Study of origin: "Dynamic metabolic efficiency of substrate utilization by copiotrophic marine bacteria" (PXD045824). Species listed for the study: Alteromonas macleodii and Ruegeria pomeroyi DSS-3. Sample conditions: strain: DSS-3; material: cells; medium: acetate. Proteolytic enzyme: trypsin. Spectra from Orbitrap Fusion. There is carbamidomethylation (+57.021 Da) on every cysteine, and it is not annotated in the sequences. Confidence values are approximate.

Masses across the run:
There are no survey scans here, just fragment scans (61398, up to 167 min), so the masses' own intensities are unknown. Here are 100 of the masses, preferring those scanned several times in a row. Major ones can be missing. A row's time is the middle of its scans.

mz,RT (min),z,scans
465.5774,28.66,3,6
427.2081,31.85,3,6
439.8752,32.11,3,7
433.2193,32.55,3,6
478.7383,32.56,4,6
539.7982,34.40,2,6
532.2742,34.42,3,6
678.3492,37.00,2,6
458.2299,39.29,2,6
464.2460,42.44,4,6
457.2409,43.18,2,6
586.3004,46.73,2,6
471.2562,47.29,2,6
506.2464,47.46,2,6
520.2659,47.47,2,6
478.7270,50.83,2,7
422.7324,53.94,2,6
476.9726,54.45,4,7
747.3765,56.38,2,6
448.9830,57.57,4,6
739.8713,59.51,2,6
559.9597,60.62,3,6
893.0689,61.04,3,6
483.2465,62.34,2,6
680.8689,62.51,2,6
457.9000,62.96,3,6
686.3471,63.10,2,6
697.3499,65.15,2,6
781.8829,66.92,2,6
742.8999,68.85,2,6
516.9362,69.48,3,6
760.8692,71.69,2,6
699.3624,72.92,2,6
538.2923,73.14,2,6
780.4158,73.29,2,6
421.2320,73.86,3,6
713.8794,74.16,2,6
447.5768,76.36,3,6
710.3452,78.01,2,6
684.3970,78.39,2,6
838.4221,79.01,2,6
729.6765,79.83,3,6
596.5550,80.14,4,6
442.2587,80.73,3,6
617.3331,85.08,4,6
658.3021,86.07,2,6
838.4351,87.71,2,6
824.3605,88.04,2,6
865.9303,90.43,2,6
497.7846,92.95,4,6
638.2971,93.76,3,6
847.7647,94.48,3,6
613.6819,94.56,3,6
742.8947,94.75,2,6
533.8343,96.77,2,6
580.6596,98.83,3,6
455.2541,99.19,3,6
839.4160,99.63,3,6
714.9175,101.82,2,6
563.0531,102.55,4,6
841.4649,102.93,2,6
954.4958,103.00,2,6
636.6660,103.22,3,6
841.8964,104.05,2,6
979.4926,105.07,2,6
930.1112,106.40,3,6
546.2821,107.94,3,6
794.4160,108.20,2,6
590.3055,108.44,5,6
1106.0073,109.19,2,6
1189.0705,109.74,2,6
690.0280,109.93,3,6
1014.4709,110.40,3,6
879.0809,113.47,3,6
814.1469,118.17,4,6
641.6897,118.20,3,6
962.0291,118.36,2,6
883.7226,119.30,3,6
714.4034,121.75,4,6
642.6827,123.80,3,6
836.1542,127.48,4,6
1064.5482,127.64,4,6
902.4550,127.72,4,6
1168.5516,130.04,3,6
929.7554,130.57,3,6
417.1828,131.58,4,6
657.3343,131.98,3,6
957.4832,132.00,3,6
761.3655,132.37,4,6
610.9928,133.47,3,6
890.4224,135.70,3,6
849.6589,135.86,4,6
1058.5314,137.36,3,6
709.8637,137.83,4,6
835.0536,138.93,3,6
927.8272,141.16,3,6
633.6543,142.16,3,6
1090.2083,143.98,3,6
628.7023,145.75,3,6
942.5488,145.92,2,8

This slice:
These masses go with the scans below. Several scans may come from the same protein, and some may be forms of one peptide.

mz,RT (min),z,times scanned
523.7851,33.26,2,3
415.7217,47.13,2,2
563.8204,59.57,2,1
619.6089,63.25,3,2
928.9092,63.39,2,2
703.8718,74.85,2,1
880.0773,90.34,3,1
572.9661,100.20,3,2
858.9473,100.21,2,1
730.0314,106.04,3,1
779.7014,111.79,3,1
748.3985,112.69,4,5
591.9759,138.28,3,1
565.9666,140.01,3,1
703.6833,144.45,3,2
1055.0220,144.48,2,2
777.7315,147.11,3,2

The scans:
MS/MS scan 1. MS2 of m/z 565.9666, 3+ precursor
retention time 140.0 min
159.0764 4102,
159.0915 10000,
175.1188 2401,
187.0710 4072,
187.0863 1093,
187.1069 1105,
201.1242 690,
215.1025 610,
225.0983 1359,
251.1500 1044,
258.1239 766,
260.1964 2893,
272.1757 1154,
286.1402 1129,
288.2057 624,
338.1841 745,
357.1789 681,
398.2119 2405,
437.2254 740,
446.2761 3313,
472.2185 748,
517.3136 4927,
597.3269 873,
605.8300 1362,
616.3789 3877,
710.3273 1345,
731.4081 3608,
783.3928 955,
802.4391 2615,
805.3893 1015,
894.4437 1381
Sequence: ADWLHSLAADVAWLK (prob. 99%)
Identified fragments:
159.08 a_2
159.09 imm. W
187.07 b_2
187.11 DV-CO internal
201.12 SL internal
215.10 DV internal
225.10 HS internal
251.15 LH internal
258.12 AW internal
260.20 y_2
286.14 ADV internal
338.18 LHS internal
357.18 AADV internal
437.23 WLH internal
446.28 y_3
472.22 DVAW internal
517.31 y_4
597.33 y_11-NH3²⁺
605.83 y_11²⁺
616.38 y_5
710.33 b_6
731.41 y_6
802.44 y_7
805.39 b_7-H2O
894.44 b_8

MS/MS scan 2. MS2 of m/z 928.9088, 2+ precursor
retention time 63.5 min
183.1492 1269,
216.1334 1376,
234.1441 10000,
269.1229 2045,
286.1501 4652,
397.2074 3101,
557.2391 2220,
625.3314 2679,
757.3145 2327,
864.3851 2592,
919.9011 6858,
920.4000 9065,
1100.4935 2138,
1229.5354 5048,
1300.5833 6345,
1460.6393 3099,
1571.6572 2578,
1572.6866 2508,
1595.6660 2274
Sequence: ERPIEICSDEACYSK (prob. 99%)
Identified fragments:
216.13 y_2-H2O
234.14 y_2
269.12 b_2-NH3
286.15 b_2
397.21 y_3
557.24 y_4
625.33 b_5
757.31 y_6
864.39 y_14²⁺
919.90 parent-H2O²⁺
920.40 parent-NH3²⁺
1100.49 b_9
1229.54 b_10
1300.58 b_11
1571.66 y_13

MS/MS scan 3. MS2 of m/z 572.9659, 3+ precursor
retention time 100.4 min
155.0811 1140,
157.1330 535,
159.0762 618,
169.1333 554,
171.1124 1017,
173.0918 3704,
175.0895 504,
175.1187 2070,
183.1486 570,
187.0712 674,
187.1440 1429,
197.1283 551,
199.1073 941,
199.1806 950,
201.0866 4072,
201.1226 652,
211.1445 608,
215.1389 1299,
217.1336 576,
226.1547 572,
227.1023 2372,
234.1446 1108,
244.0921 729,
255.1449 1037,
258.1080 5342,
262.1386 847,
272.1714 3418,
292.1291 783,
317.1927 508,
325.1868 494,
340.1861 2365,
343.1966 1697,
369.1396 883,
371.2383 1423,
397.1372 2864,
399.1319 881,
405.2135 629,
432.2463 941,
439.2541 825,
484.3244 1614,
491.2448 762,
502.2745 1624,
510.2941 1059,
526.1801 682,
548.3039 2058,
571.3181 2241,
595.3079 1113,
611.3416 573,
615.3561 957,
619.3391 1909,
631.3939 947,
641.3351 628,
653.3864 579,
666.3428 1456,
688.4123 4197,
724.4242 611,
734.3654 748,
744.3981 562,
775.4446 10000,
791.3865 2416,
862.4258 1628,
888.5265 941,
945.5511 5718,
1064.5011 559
Sequence: ITPEIVAMAGDAGSGLSK (prob. 99%)
Identified fragments:
187.14 a_2
197.13 b_2-H2O
215.14 b_2
234.14 y_2
548.30 y_6
619.34 y_7
653.39 b_6
724.42 b_7
734.37 y_8
791.39 y_9
862.43 y_10
1064.50 y_12
Looks chimeric with: AEGLSGFLVPR (2+), giving y_1 175.12, b_2 201.09, b_3 258.11, y_2 272.17, y_3 371.24, y_4 484.32, y_5 631.39, y_6 688.41, y_7 775.44, y_8 888.53, y_9 945.55

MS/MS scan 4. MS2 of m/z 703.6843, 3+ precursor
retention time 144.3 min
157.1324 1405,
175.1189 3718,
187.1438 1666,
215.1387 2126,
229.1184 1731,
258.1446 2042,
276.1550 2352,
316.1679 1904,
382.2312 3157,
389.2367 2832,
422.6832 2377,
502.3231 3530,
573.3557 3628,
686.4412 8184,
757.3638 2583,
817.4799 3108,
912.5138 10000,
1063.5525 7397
Sequence: ITTCGGGNTAIDMMLALIEK (prob. 90%)
Identified fragments:
187.14 a_2
215.14 b_2
229.12 ID internal
258.14 y_2-H2O
276.16 y_2
316.17 MLA internal
389.24 y_3
502.32 y_4
573.36 y_5
686.44 y_6
817.48 y_7
1063.55 y_9

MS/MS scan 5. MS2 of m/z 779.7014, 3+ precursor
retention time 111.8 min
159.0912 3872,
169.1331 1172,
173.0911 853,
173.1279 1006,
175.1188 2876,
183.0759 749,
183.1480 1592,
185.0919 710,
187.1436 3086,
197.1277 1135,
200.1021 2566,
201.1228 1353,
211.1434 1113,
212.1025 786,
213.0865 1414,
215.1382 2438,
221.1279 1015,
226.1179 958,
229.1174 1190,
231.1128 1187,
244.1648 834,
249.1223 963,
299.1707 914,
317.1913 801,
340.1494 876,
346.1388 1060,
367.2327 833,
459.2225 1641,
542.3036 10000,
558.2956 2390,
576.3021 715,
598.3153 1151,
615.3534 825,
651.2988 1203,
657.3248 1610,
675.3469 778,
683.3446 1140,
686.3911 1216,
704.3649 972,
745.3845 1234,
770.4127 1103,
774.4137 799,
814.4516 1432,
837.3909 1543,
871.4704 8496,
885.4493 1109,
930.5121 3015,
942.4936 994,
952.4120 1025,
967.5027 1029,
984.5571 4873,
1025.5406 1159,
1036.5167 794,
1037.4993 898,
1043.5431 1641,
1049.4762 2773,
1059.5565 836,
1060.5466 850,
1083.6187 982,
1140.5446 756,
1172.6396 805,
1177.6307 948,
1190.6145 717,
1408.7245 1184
Sequence: TLENGANCTWFTATLDPQAAR (prob. 99%)
Identified fragments:
159.09 imm. W
175.12 y_1
187.14 a_2
197.13 b_2-H2O
215.14 b_2
317.19 y_3
542.30 y_5
657.32 y_6
770.41 y_7
871.47 y_8
942.49 y_9
1025.54 y_10-H2O
1043.54 y_10
1190.61 y_11
Looks chimeric with: AQVEDPKSDVAFPDSVVDMMR (3+), giving b_2 200.10, b_3 299.17, y_7 837.39, y_9 1049.48, b_11 1140.54

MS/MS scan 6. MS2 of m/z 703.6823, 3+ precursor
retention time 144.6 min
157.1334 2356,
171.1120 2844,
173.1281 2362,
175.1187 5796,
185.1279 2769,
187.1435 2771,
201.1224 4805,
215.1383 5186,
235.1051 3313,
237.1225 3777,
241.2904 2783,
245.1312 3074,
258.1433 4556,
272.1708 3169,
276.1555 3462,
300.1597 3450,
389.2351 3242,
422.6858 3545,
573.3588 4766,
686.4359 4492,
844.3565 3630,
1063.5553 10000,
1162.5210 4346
Same precursor as scan 4 and at about the same time. Recurring here: scan 4's b_2, y_2, y_3, y_5, y_6 and y_9.
Sequence: ITTCGGGNTAIDMMLALIEK (prob. 90%)
Identified fragments:
157.13 AI-CO internal
185.13 AI internal
187.14 a_2
215.14 b_2
245.13 ML internal
258.14 y_2-H2O
276.16 y_2
389.24 y_3
573.36 y_5
686.44 y_6
844.36 b_9-H2O
1063.56 y_9

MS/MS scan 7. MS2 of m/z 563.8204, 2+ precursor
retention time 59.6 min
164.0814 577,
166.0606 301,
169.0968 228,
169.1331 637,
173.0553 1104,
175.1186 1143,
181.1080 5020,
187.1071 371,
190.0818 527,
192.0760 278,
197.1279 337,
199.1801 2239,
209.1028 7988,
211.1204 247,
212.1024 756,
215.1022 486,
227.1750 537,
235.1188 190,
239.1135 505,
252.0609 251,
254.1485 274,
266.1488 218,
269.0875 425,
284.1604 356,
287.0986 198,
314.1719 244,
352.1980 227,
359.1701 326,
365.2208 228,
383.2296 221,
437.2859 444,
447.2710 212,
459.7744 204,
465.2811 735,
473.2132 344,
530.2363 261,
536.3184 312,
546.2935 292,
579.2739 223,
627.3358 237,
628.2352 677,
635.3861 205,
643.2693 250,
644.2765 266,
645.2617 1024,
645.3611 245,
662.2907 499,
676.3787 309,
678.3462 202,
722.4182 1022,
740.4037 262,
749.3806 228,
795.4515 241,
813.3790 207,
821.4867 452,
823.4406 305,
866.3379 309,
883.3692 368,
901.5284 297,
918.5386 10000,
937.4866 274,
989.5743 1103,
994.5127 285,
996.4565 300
Sequence: HAPVSVYVVR (prob. 99%)
Identified fragments:
169.10 AP internal
169.13 PV-CO internal
175.12 y_1
181.11 a_2
187.11 VS internal
197.13 PV internal
209.10 b_2
266.15 PVS-H2O internal
284.16 PVS internal
383.23 PVSV internal
459.77 y_8²⁺
536.32 y_4
546.29 PVSVY internal
635.39 y_5
645.36 PVSVYV internal
722.42 y_6
821.49 y_7
918.54 y_8
989.57 y_9

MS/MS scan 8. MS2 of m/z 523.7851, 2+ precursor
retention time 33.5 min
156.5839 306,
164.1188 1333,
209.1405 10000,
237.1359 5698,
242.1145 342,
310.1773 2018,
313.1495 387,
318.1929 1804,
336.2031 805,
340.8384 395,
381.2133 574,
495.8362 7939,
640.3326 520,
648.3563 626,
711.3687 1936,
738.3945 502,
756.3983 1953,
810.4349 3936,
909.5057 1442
Sequence: HVVATGTAYK (prob. 99%)
Identified fragments:
209.14 a_2
237.14 b_2
310.18 y_2
318.19 b_3-H2O
336.20 b_3
381.21 y_3
640.33 y_6
648.36 b_7-H2O
711.37 y_7
810.43 y_8
909.51 y_9

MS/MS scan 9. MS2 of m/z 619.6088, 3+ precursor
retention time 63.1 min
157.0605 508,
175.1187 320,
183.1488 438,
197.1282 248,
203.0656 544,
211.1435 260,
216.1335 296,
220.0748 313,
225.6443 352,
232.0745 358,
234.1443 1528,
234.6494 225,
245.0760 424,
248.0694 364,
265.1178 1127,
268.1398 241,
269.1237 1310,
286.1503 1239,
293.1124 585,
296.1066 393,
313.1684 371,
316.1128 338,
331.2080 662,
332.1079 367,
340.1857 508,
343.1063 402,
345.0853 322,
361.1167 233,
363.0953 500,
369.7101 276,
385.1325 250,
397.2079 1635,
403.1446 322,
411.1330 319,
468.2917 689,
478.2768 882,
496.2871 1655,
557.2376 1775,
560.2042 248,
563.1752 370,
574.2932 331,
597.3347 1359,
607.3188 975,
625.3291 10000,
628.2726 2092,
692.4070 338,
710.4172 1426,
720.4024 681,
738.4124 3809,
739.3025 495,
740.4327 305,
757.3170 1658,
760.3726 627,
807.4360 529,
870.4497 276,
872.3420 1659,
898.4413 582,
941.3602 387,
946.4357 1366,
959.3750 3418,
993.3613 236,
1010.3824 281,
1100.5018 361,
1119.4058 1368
Same neutral mass as scan 2, at another charge and at about the same time. Recurring here: scan 2's b_2, b_5, b_9, y_2, y_3, y_4 and y_6.
Sequence: ERPIEICSDEACYSK (prob. 99%)
Identified fragments:
183.15 PI-CO internal
203.07 SD internal
211.14 PI internal
216.13 y_2-H2O
220.07 CS-CO internal
232.07 AC internal
234.14 y_2
245.08 DE internal
248.07 CS internal
268.14 b_2-H2O
269.12 b_2-NH3
286.15 b_2
313.17 b_5²⁺
316.11 DEA internal
332.11 SDE internal
340.19 PIE internal
343.11 EAC-H2O internal
345.09 CSD-H2O internal
361.12 EAC internal
363.10 CSD internal
369.71 b_6²⁺
397.21 y_3
403.14 SDEA internal
411.13 CYS internal
468.29 a_4
478.28 b_4-H2O
496.29 b_4
557.24 y_4
560.20 y_9²⁺
597.33 a_5
607.32 b_5-H2O
625.33 b_5
628.27 y_5
710.42 a_6
720.40 b_6-H2O
738.41 b_6
739.30 y_6-H2O
757.32 y_6
870.45 a_7
872.34 y_7
898.44 b_7
941.36 y_8-H2O
959.38 y_8
1100.50 b_9
1119.41 y_9

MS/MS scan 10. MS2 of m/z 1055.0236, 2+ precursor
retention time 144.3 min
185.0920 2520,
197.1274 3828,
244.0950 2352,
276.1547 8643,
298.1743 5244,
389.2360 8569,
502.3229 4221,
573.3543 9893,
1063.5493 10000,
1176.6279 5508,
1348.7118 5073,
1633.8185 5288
Same neutral mass as scan 4, in a different charge state and at about the same time. Recurring here: scan 4's y_2, y_3, y_4, y_5 and y_9.
Sequence: ITTCGGGNTAIDMMLALIEK (prob. 90%)
Identified fragments:
197.13 b_2-H2O
276.15 y_2
298.17 b_3-H2O
389.24 y_3
502.32 y_4
573.35 y_5
1063.55 y_9
1176.63 y_10
1348.71 y_12
1633.82 y_16

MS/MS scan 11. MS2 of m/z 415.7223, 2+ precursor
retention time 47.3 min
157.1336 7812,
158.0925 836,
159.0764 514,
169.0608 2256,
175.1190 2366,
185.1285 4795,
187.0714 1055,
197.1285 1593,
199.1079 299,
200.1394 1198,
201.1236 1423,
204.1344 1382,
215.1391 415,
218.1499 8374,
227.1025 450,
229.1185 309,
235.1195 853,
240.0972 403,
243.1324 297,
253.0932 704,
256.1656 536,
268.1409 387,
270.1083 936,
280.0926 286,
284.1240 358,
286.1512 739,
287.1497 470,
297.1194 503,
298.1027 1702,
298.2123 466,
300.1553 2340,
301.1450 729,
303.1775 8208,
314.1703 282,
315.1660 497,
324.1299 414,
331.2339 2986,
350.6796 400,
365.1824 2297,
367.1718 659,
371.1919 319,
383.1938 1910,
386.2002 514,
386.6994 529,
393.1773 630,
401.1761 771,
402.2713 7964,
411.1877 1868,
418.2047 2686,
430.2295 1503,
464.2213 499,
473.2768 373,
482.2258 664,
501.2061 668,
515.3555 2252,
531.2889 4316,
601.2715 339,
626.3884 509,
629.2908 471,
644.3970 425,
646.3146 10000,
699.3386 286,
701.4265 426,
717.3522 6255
Sequence: LADLDGAR (prob. 98%)
Identified fragments:
157.13 a_2
158.09 y_1-NH3
175.12 y_1
185.13 b_2
201.12 DL-CO internal
229.12 DL internal
286.15 y_3-NH3
300.16 b_3
303.18 y_3
401.18 y_4-NH3
418.20 y_4
531.29 y_5
629.29 y_6-NH3
646.31 y_6
699.34 y_7-H2O
717.35 y_7
Looks chimeric with: EGEIAIAK (2+), giving b_2 187.07, y_2 218.15, y_3 331.23, y_4 402.27, y_5 515.36, y_6 644.40

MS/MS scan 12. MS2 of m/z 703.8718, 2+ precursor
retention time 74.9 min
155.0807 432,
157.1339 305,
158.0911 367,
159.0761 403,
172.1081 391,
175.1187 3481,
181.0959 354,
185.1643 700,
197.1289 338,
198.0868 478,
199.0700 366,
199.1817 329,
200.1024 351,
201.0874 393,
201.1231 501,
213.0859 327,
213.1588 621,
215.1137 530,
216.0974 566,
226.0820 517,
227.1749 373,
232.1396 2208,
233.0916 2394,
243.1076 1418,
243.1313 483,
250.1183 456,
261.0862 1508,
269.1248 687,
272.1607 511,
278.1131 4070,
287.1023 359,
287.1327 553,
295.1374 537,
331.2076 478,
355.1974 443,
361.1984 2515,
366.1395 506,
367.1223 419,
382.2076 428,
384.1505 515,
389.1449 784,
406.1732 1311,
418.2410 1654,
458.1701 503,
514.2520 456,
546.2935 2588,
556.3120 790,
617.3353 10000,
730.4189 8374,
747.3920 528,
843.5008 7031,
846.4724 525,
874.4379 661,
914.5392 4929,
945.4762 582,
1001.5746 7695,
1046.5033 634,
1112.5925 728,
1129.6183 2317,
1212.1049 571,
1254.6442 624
Sequence: YNQSALLAQSVGR (prob. 99%)
Identified fragments:
158.09 y_1-NH3
159.08 SA internal
172.11 AQ-CO internal
175.12 y_1
198.09 QS-H2O internal
199.18 LL-CO internal
200.10 AQ internal
215.11 y_2-NH3
216.10 QS internal
227.17 LL internal
232.14 y_2
243.11 NQ internal
250.12 a_2
261.09 b_2-NH3
269.12 QSA-H2O internal
272.16 SAL internal
278.11 b_2
287.13 QSA internal
331.21 y_3
389.14 b_3-NH3
406.17 b_3
418.24 y_4
546.29 y_5
556.31 y_11-H2O²⁺
617.34 y_6
730.42 y_7
843.50 y_8
914.54 y_9
1001.57 y_10

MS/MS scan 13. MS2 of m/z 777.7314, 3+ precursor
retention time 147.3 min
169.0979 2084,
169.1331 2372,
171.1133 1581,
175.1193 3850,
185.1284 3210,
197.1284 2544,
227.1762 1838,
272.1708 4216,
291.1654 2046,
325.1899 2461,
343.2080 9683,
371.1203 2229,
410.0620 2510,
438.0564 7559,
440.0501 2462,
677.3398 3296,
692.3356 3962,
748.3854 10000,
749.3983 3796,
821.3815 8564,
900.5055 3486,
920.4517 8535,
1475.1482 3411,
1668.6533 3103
Sequence: VDGQTSLAALVDQLVEAYDAPR (prob. 90%)
Identified fragments:
175.12 y_1
272.17 y_2
343.21 y_3
692.34 y_6
821.38 y_7
920.45 y_8

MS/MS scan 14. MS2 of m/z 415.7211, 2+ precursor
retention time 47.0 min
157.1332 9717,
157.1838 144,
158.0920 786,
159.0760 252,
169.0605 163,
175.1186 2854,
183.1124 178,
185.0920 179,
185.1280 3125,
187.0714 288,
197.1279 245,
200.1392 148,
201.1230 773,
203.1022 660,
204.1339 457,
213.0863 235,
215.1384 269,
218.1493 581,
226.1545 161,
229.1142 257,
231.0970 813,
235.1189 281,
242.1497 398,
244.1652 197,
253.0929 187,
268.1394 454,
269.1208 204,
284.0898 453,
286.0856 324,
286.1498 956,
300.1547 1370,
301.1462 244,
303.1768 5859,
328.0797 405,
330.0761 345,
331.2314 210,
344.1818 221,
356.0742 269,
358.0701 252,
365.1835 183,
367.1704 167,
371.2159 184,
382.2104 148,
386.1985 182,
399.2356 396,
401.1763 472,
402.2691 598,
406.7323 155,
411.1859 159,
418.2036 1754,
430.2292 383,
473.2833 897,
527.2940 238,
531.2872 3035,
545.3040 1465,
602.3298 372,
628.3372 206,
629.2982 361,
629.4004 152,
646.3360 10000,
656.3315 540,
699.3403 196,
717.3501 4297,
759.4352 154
Same precursor as scan 11 and at about the same time. Shared peaks include scan 11's b_2, b_3, y_1, y_3, y_4, y_5 and y_7.
Sequence: LADLDGAR (prob. 98%)
Identified fragments:
157.13 a_2
158.09 y_1-NH3
159.08 AD-CO internal
175.12 y_1
185.13 b_2
187.07 AD internal
286.15 y_3-NH3
300.15 b_3
303.18 y_3
401.18 y_4-NH3
418.20 y_4
531.29 y_5
699.34 y_7-H2O
717.35 y_7

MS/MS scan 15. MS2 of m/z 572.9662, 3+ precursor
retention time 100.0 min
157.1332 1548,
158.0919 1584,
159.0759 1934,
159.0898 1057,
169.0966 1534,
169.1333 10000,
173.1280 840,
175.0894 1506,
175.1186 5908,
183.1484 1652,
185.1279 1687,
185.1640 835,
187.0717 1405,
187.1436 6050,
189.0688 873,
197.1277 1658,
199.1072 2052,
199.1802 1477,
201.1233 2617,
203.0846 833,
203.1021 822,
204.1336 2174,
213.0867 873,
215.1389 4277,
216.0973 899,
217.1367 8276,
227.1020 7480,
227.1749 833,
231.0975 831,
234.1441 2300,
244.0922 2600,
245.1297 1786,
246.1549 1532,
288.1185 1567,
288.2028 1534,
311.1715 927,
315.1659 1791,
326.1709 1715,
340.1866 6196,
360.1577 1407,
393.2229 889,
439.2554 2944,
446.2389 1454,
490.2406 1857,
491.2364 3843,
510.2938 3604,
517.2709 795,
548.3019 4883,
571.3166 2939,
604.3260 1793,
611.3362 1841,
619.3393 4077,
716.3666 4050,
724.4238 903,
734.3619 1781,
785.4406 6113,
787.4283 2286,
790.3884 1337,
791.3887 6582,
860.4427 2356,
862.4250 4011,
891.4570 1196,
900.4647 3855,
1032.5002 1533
Same precursor as scan 3 and at about the same time. Recurring here: scan 3's b_2, b_7, y_2, y_6, y_7, y_8, y_9 and y_10.
Sequence: ITPEIVAMAGDAGSGLSK (prob. 90%)
Identified fragments:
187.14 a_2
197.13 b_2-H2O
215.14 b_2
216.10 AGS internal
234.14 y_2
244.09 AGD internal
315.17 GSGL internal
340.19 PEI internal
439.26 PEIV internal
510.29 PEIVA internal
548.30 y_6
619.34 y_7
724.42 b_7
734.36 y_8
791.39 y_9
862.43 y_10

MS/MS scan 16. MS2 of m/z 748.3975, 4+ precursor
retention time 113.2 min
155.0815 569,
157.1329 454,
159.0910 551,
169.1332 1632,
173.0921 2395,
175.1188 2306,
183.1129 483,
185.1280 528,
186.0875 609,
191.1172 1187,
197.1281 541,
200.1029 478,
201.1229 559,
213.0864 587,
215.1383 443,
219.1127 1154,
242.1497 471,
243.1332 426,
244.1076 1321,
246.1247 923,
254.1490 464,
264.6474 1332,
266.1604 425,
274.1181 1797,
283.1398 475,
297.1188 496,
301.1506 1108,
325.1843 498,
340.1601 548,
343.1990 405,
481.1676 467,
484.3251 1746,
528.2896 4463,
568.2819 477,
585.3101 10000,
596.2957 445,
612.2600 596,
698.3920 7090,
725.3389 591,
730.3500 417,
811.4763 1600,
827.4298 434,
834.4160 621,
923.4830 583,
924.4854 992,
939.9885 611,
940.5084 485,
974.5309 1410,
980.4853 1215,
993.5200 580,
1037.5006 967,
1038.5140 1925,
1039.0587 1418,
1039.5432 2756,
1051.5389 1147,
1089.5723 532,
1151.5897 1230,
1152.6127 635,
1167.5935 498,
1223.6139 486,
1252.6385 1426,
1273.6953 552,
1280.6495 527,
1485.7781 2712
Sequence: TAQGAGSDLIVVGAHKPDLADYLLGPNAAR (prob. 90%)
Identified fragments:
155.08 b_2-H2O
157.13 LA-CO internal
173.09 b_2
175.12 y_1
185.13 LA internal
186.09 QG internal
200.10 AQ internal
213.09 PD internal
264.65 y_5²⁺
266.16 HK internal
283.14 b_3-H2O
301.15 b_3
340.16 b_4-H2O
528.29 y_5
568.28 y_6-NH3
585.31 y_6
698.39 y_7
811.48 y_8
939.99 y_18²⁺
974.53 y_9
1039.06 y_20²⁺
1089.57 y_10
1151.59 b_13-H2O
1223.61 b_14-NH3
1273.70 y_12
1485.78 y_14

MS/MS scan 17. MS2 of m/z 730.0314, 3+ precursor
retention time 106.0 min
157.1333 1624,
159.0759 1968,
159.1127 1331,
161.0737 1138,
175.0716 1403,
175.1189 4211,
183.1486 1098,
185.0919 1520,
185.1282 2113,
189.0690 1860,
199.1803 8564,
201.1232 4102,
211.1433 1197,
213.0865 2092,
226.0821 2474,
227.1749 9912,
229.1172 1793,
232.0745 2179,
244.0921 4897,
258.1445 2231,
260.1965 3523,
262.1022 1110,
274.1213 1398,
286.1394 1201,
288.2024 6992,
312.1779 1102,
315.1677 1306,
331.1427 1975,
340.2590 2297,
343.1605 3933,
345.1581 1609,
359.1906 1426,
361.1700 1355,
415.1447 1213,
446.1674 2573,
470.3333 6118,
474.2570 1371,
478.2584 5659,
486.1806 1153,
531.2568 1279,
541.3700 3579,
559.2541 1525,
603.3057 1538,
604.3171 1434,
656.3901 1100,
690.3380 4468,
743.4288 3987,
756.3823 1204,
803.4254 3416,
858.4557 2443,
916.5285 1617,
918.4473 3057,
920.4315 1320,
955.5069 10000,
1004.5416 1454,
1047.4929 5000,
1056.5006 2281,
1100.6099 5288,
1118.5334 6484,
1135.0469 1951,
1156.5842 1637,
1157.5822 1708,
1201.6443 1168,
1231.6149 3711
Sequence: SSSVLCAVDISNPDSDAPILK (prob. 99%)
Identified fragments:
175.07 b_2
244.09 b_3-H2O
260.20 y_2
262.10 b_3
286.14 AVD internal
315.17 ISN internal
331.14 CAV internal
343.16 b_4-H2O
345.16 LCA internal
361.17 b_4
415.14 PDSD internal
446.17 CAVD internal
470.33 y_4
474.26 b_5
478.26 y_9²⁺
486.18 PDSDA internal
541.37 y_5
743.43 y_7
858.46 y_8
955.51 y_9
1156.58 y_11
1157.58 y_11 M+1

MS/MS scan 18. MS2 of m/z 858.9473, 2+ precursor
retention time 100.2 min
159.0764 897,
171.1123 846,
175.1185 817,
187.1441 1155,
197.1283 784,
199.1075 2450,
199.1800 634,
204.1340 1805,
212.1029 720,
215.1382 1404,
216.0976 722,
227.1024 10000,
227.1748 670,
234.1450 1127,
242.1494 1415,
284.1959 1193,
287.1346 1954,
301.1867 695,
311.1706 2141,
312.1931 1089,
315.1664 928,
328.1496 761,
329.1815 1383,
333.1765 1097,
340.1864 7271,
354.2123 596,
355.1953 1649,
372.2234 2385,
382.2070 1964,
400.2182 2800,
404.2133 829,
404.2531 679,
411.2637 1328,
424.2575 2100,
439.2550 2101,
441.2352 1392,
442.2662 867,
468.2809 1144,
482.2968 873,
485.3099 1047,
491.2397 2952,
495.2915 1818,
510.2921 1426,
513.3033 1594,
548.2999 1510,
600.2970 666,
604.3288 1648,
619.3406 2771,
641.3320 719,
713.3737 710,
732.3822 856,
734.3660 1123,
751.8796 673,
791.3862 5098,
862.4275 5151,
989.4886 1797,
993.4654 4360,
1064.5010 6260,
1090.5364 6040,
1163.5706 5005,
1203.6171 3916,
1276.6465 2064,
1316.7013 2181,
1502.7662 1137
Same neutral mass as scan 15, at another charge and at about the same time. Recurring here: scan 15's b_2, y_2, y_6, y_7, y_8, y_9 and y_10.
Sequence: ITPEIVAMAGDAGSGLSK (prob. 99%)
Identified fragments:
187.14 a_2
197.13 b_2-H2O
215.14 b_2
216.10 AGS internal
234.15 y_2
284.20 a_3
312.19 b_3
315.17 GSGL internal
328.15 TPE internal
340.19 PEI internal
404.25 y_4
439.26 PEIV internal
441.24 b_4
510.29 PEIVA internal
548.30 y_6
619.34 y_7
641.33 PEIVAM internal
734.37 y_8
751.88 y_16²⁺
791.39 y_9
862.43 y_10
993.47 y_11
1064.50 y_12
1163.57 y_13
1276.65 y_14
1502.77 y_16
Looks chimeric with: ASAGLLITEGAQISAEGK (2+), giving b_2 159.08, y_2 204.13, b_4 287.13, y_3 333.18, b_5 400.22, y_4 404.21, b_6 513.30, y_6 604.33, y_10 989.49, y_11 1090.54, y_12 1203.62, y_13 1316.70

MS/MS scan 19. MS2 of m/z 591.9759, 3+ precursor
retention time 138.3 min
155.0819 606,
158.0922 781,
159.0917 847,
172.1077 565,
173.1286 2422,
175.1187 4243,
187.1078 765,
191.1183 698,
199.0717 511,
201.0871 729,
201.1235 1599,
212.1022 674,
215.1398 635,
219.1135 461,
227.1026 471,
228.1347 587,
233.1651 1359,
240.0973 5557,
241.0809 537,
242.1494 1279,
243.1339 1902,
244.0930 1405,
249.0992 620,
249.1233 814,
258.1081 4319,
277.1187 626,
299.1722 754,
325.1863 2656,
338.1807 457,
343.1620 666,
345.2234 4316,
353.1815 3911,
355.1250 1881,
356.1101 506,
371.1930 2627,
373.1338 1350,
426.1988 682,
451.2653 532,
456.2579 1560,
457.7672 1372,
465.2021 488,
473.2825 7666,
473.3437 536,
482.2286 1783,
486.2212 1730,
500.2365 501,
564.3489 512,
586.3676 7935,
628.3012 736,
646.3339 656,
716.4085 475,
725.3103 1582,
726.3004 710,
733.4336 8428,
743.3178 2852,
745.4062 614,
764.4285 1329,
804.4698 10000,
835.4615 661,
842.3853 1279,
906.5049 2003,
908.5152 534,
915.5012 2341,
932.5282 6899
Sequence: EQIEQDVQAFLQGLR (prob. 99%)
Identified fragments:
158.09 y_1-NH3
175.12 y_1
191.12 AF-CO internal
215.14 IE-CO internal
219.11 AF internal
228.13 VQ internal
240.10 b_2-H2O
241.08 b_2-NH3
242.15 QI internal
243.13 IE internal
244.09 QD internal
258.11 b_2
299.17 VQA internal
343.16 QDV internal
345.22 y_3
353.18 b_3-H2O
355.13 EQD-H2O internal
371.19 b_3
373.13 EQD internal
456.26 y_4-NH3
473.28 y_4
482.23 b_4-H2O
486.22 IEQD internal
500.24 b_4
586.37 y_5
628.30 b_5
716.41 y_6-NH3
725.31 b_6-H2O
726.30 b_6-NH3
733.43 y_6
743.32 b_6
804.47 y_7
842.39 b_7
915.50 y_8-NH3
932.53 y_8

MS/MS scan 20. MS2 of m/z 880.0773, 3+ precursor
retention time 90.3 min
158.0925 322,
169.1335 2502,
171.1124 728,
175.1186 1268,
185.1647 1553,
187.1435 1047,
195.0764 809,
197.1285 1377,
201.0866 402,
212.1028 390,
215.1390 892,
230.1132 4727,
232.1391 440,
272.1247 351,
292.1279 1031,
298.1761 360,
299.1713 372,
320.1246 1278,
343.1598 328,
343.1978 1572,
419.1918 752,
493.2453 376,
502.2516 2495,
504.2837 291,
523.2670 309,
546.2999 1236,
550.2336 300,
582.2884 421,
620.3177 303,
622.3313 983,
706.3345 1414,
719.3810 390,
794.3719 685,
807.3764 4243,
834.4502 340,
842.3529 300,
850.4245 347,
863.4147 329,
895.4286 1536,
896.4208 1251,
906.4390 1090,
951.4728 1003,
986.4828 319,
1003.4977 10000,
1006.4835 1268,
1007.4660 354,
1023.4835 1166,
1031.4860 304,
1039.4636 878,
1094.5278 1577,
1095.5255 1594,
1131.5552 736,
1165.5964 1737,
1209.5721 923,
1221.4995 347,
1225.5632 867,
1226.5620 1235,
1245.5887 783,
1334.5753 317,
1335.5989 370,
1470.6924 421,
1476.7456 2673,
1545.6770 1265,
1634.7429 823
Sequence: TQLYTWHTMTENGAPVTCSNGLR picked at isotope +1 (prob. 98%)
Identified fragments:
158.09 y_1-NH3
169.13 PV-CO internal
171.11 GL internal
175.12 y_1
197.13 PV internal
212.10 b_2-H2O
230.11 b_2
298.18 PVT internal
343.20 b_3
493.25 y_9-H2O²⁺
502.25 y_9²⁺
546.30 y_5
706.33 y_6
807.38 y_7
906.44 y_8
986.48 y_9-NH3
1003.50 y_9
1031.49 b_8
1131.56 y_11
1245.59 y_12
1545.68 b_13-H2O
1634.74 b_14

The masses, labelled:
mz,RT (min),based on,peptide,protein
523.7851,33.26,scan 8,HVVATGTAYK,Universal stress protein family protein (Q5LRE5)
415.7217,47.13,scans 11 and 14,LADLDGAR,Universal stress protein family protein (Q5LRE5)
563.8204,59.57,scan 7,HAPVSVYVVR,Universal stress protein family protein (Q5LRE5)
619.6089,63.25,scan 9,ERPIEICSDEACYSK,pal
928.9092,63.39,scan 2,ERPIEICSDEACYSK,pal
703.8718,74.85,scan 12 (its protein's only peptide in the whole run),YNQSALLAQSVGR,"Competence protein F, putative (Q5LWM2) (rests on one peptide)"
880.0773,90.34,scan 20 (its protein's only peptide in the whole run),TQLYTWHTMTENGAPVTCSNGLR picked at isotope +1,"Transcriptional regulator, AraC family (Q5LUQ1) (rests on one peptide)"
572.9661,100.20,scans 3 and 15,ITPEIVAMAGDAGSGLSK,proB
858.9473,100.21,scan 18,ITPEIVAMAGDAGSGLSK,proB
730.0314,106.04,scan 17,SSSVLCAVDISNPDSDAPILK,Universal stress protein family protein (Q5LRE5)
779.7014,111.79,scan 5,TLENGANCTWFTATLDPQAAR,proB
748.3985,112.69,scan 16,TAQGAGSDLIVVGAHKPDLADYLLGPNAAR,Universal stress protein family protein (Q5LRE5)
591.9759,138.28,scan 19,EQIEQDVQAFLQGLR,pqqD
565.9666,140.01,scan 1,ADWLHSLAADVAWLK,proB
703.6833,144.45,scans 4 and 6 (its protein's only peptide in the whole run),ITTCGGGNTAIDMMLALIEK,"Transcriptional regulator, AraC family (Q5LUQ1) (rests on one peptide)"
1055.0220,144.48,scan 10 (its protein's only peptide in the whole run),ITTCGGGNTAIDMMLALIEK,"Transcriptional regulator, AraC family (Q5LUQ1) (rests on one peptide)"
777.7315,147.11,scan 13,VDGQTSLAALVDQLVEAYDAPR,pqqD

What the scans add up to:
- Scans 1, 3, 5, 15 and 18: 3 peptides of Glutamate 5-kinase (proB, Q5LRY5). These scans cover residues 29-43, 198-215 and 248-268 of its 368 residues.
- Scans 4, 6, 10 and 20: 2 peptides of Transcriptional regulator, AraC family (SPO1002, Q5LUQ1). These scans cover residues 55-77 and 174-193 of its 334 residues.
- Scans 7, 8, 11, 14, 16 and 17: 5 peptides of Universal stress protein family protein (SPO2185, Q5LRE5). These scans cover residues 2-22, 27-34, 87-96, 101-130 and 134-143 of its 145 residues.
- Scans 13 and 19: 2 peptides of PqqA binding protein (pqqD, Q5LTB3). These scans cover residues 50-86 of its 95 residues.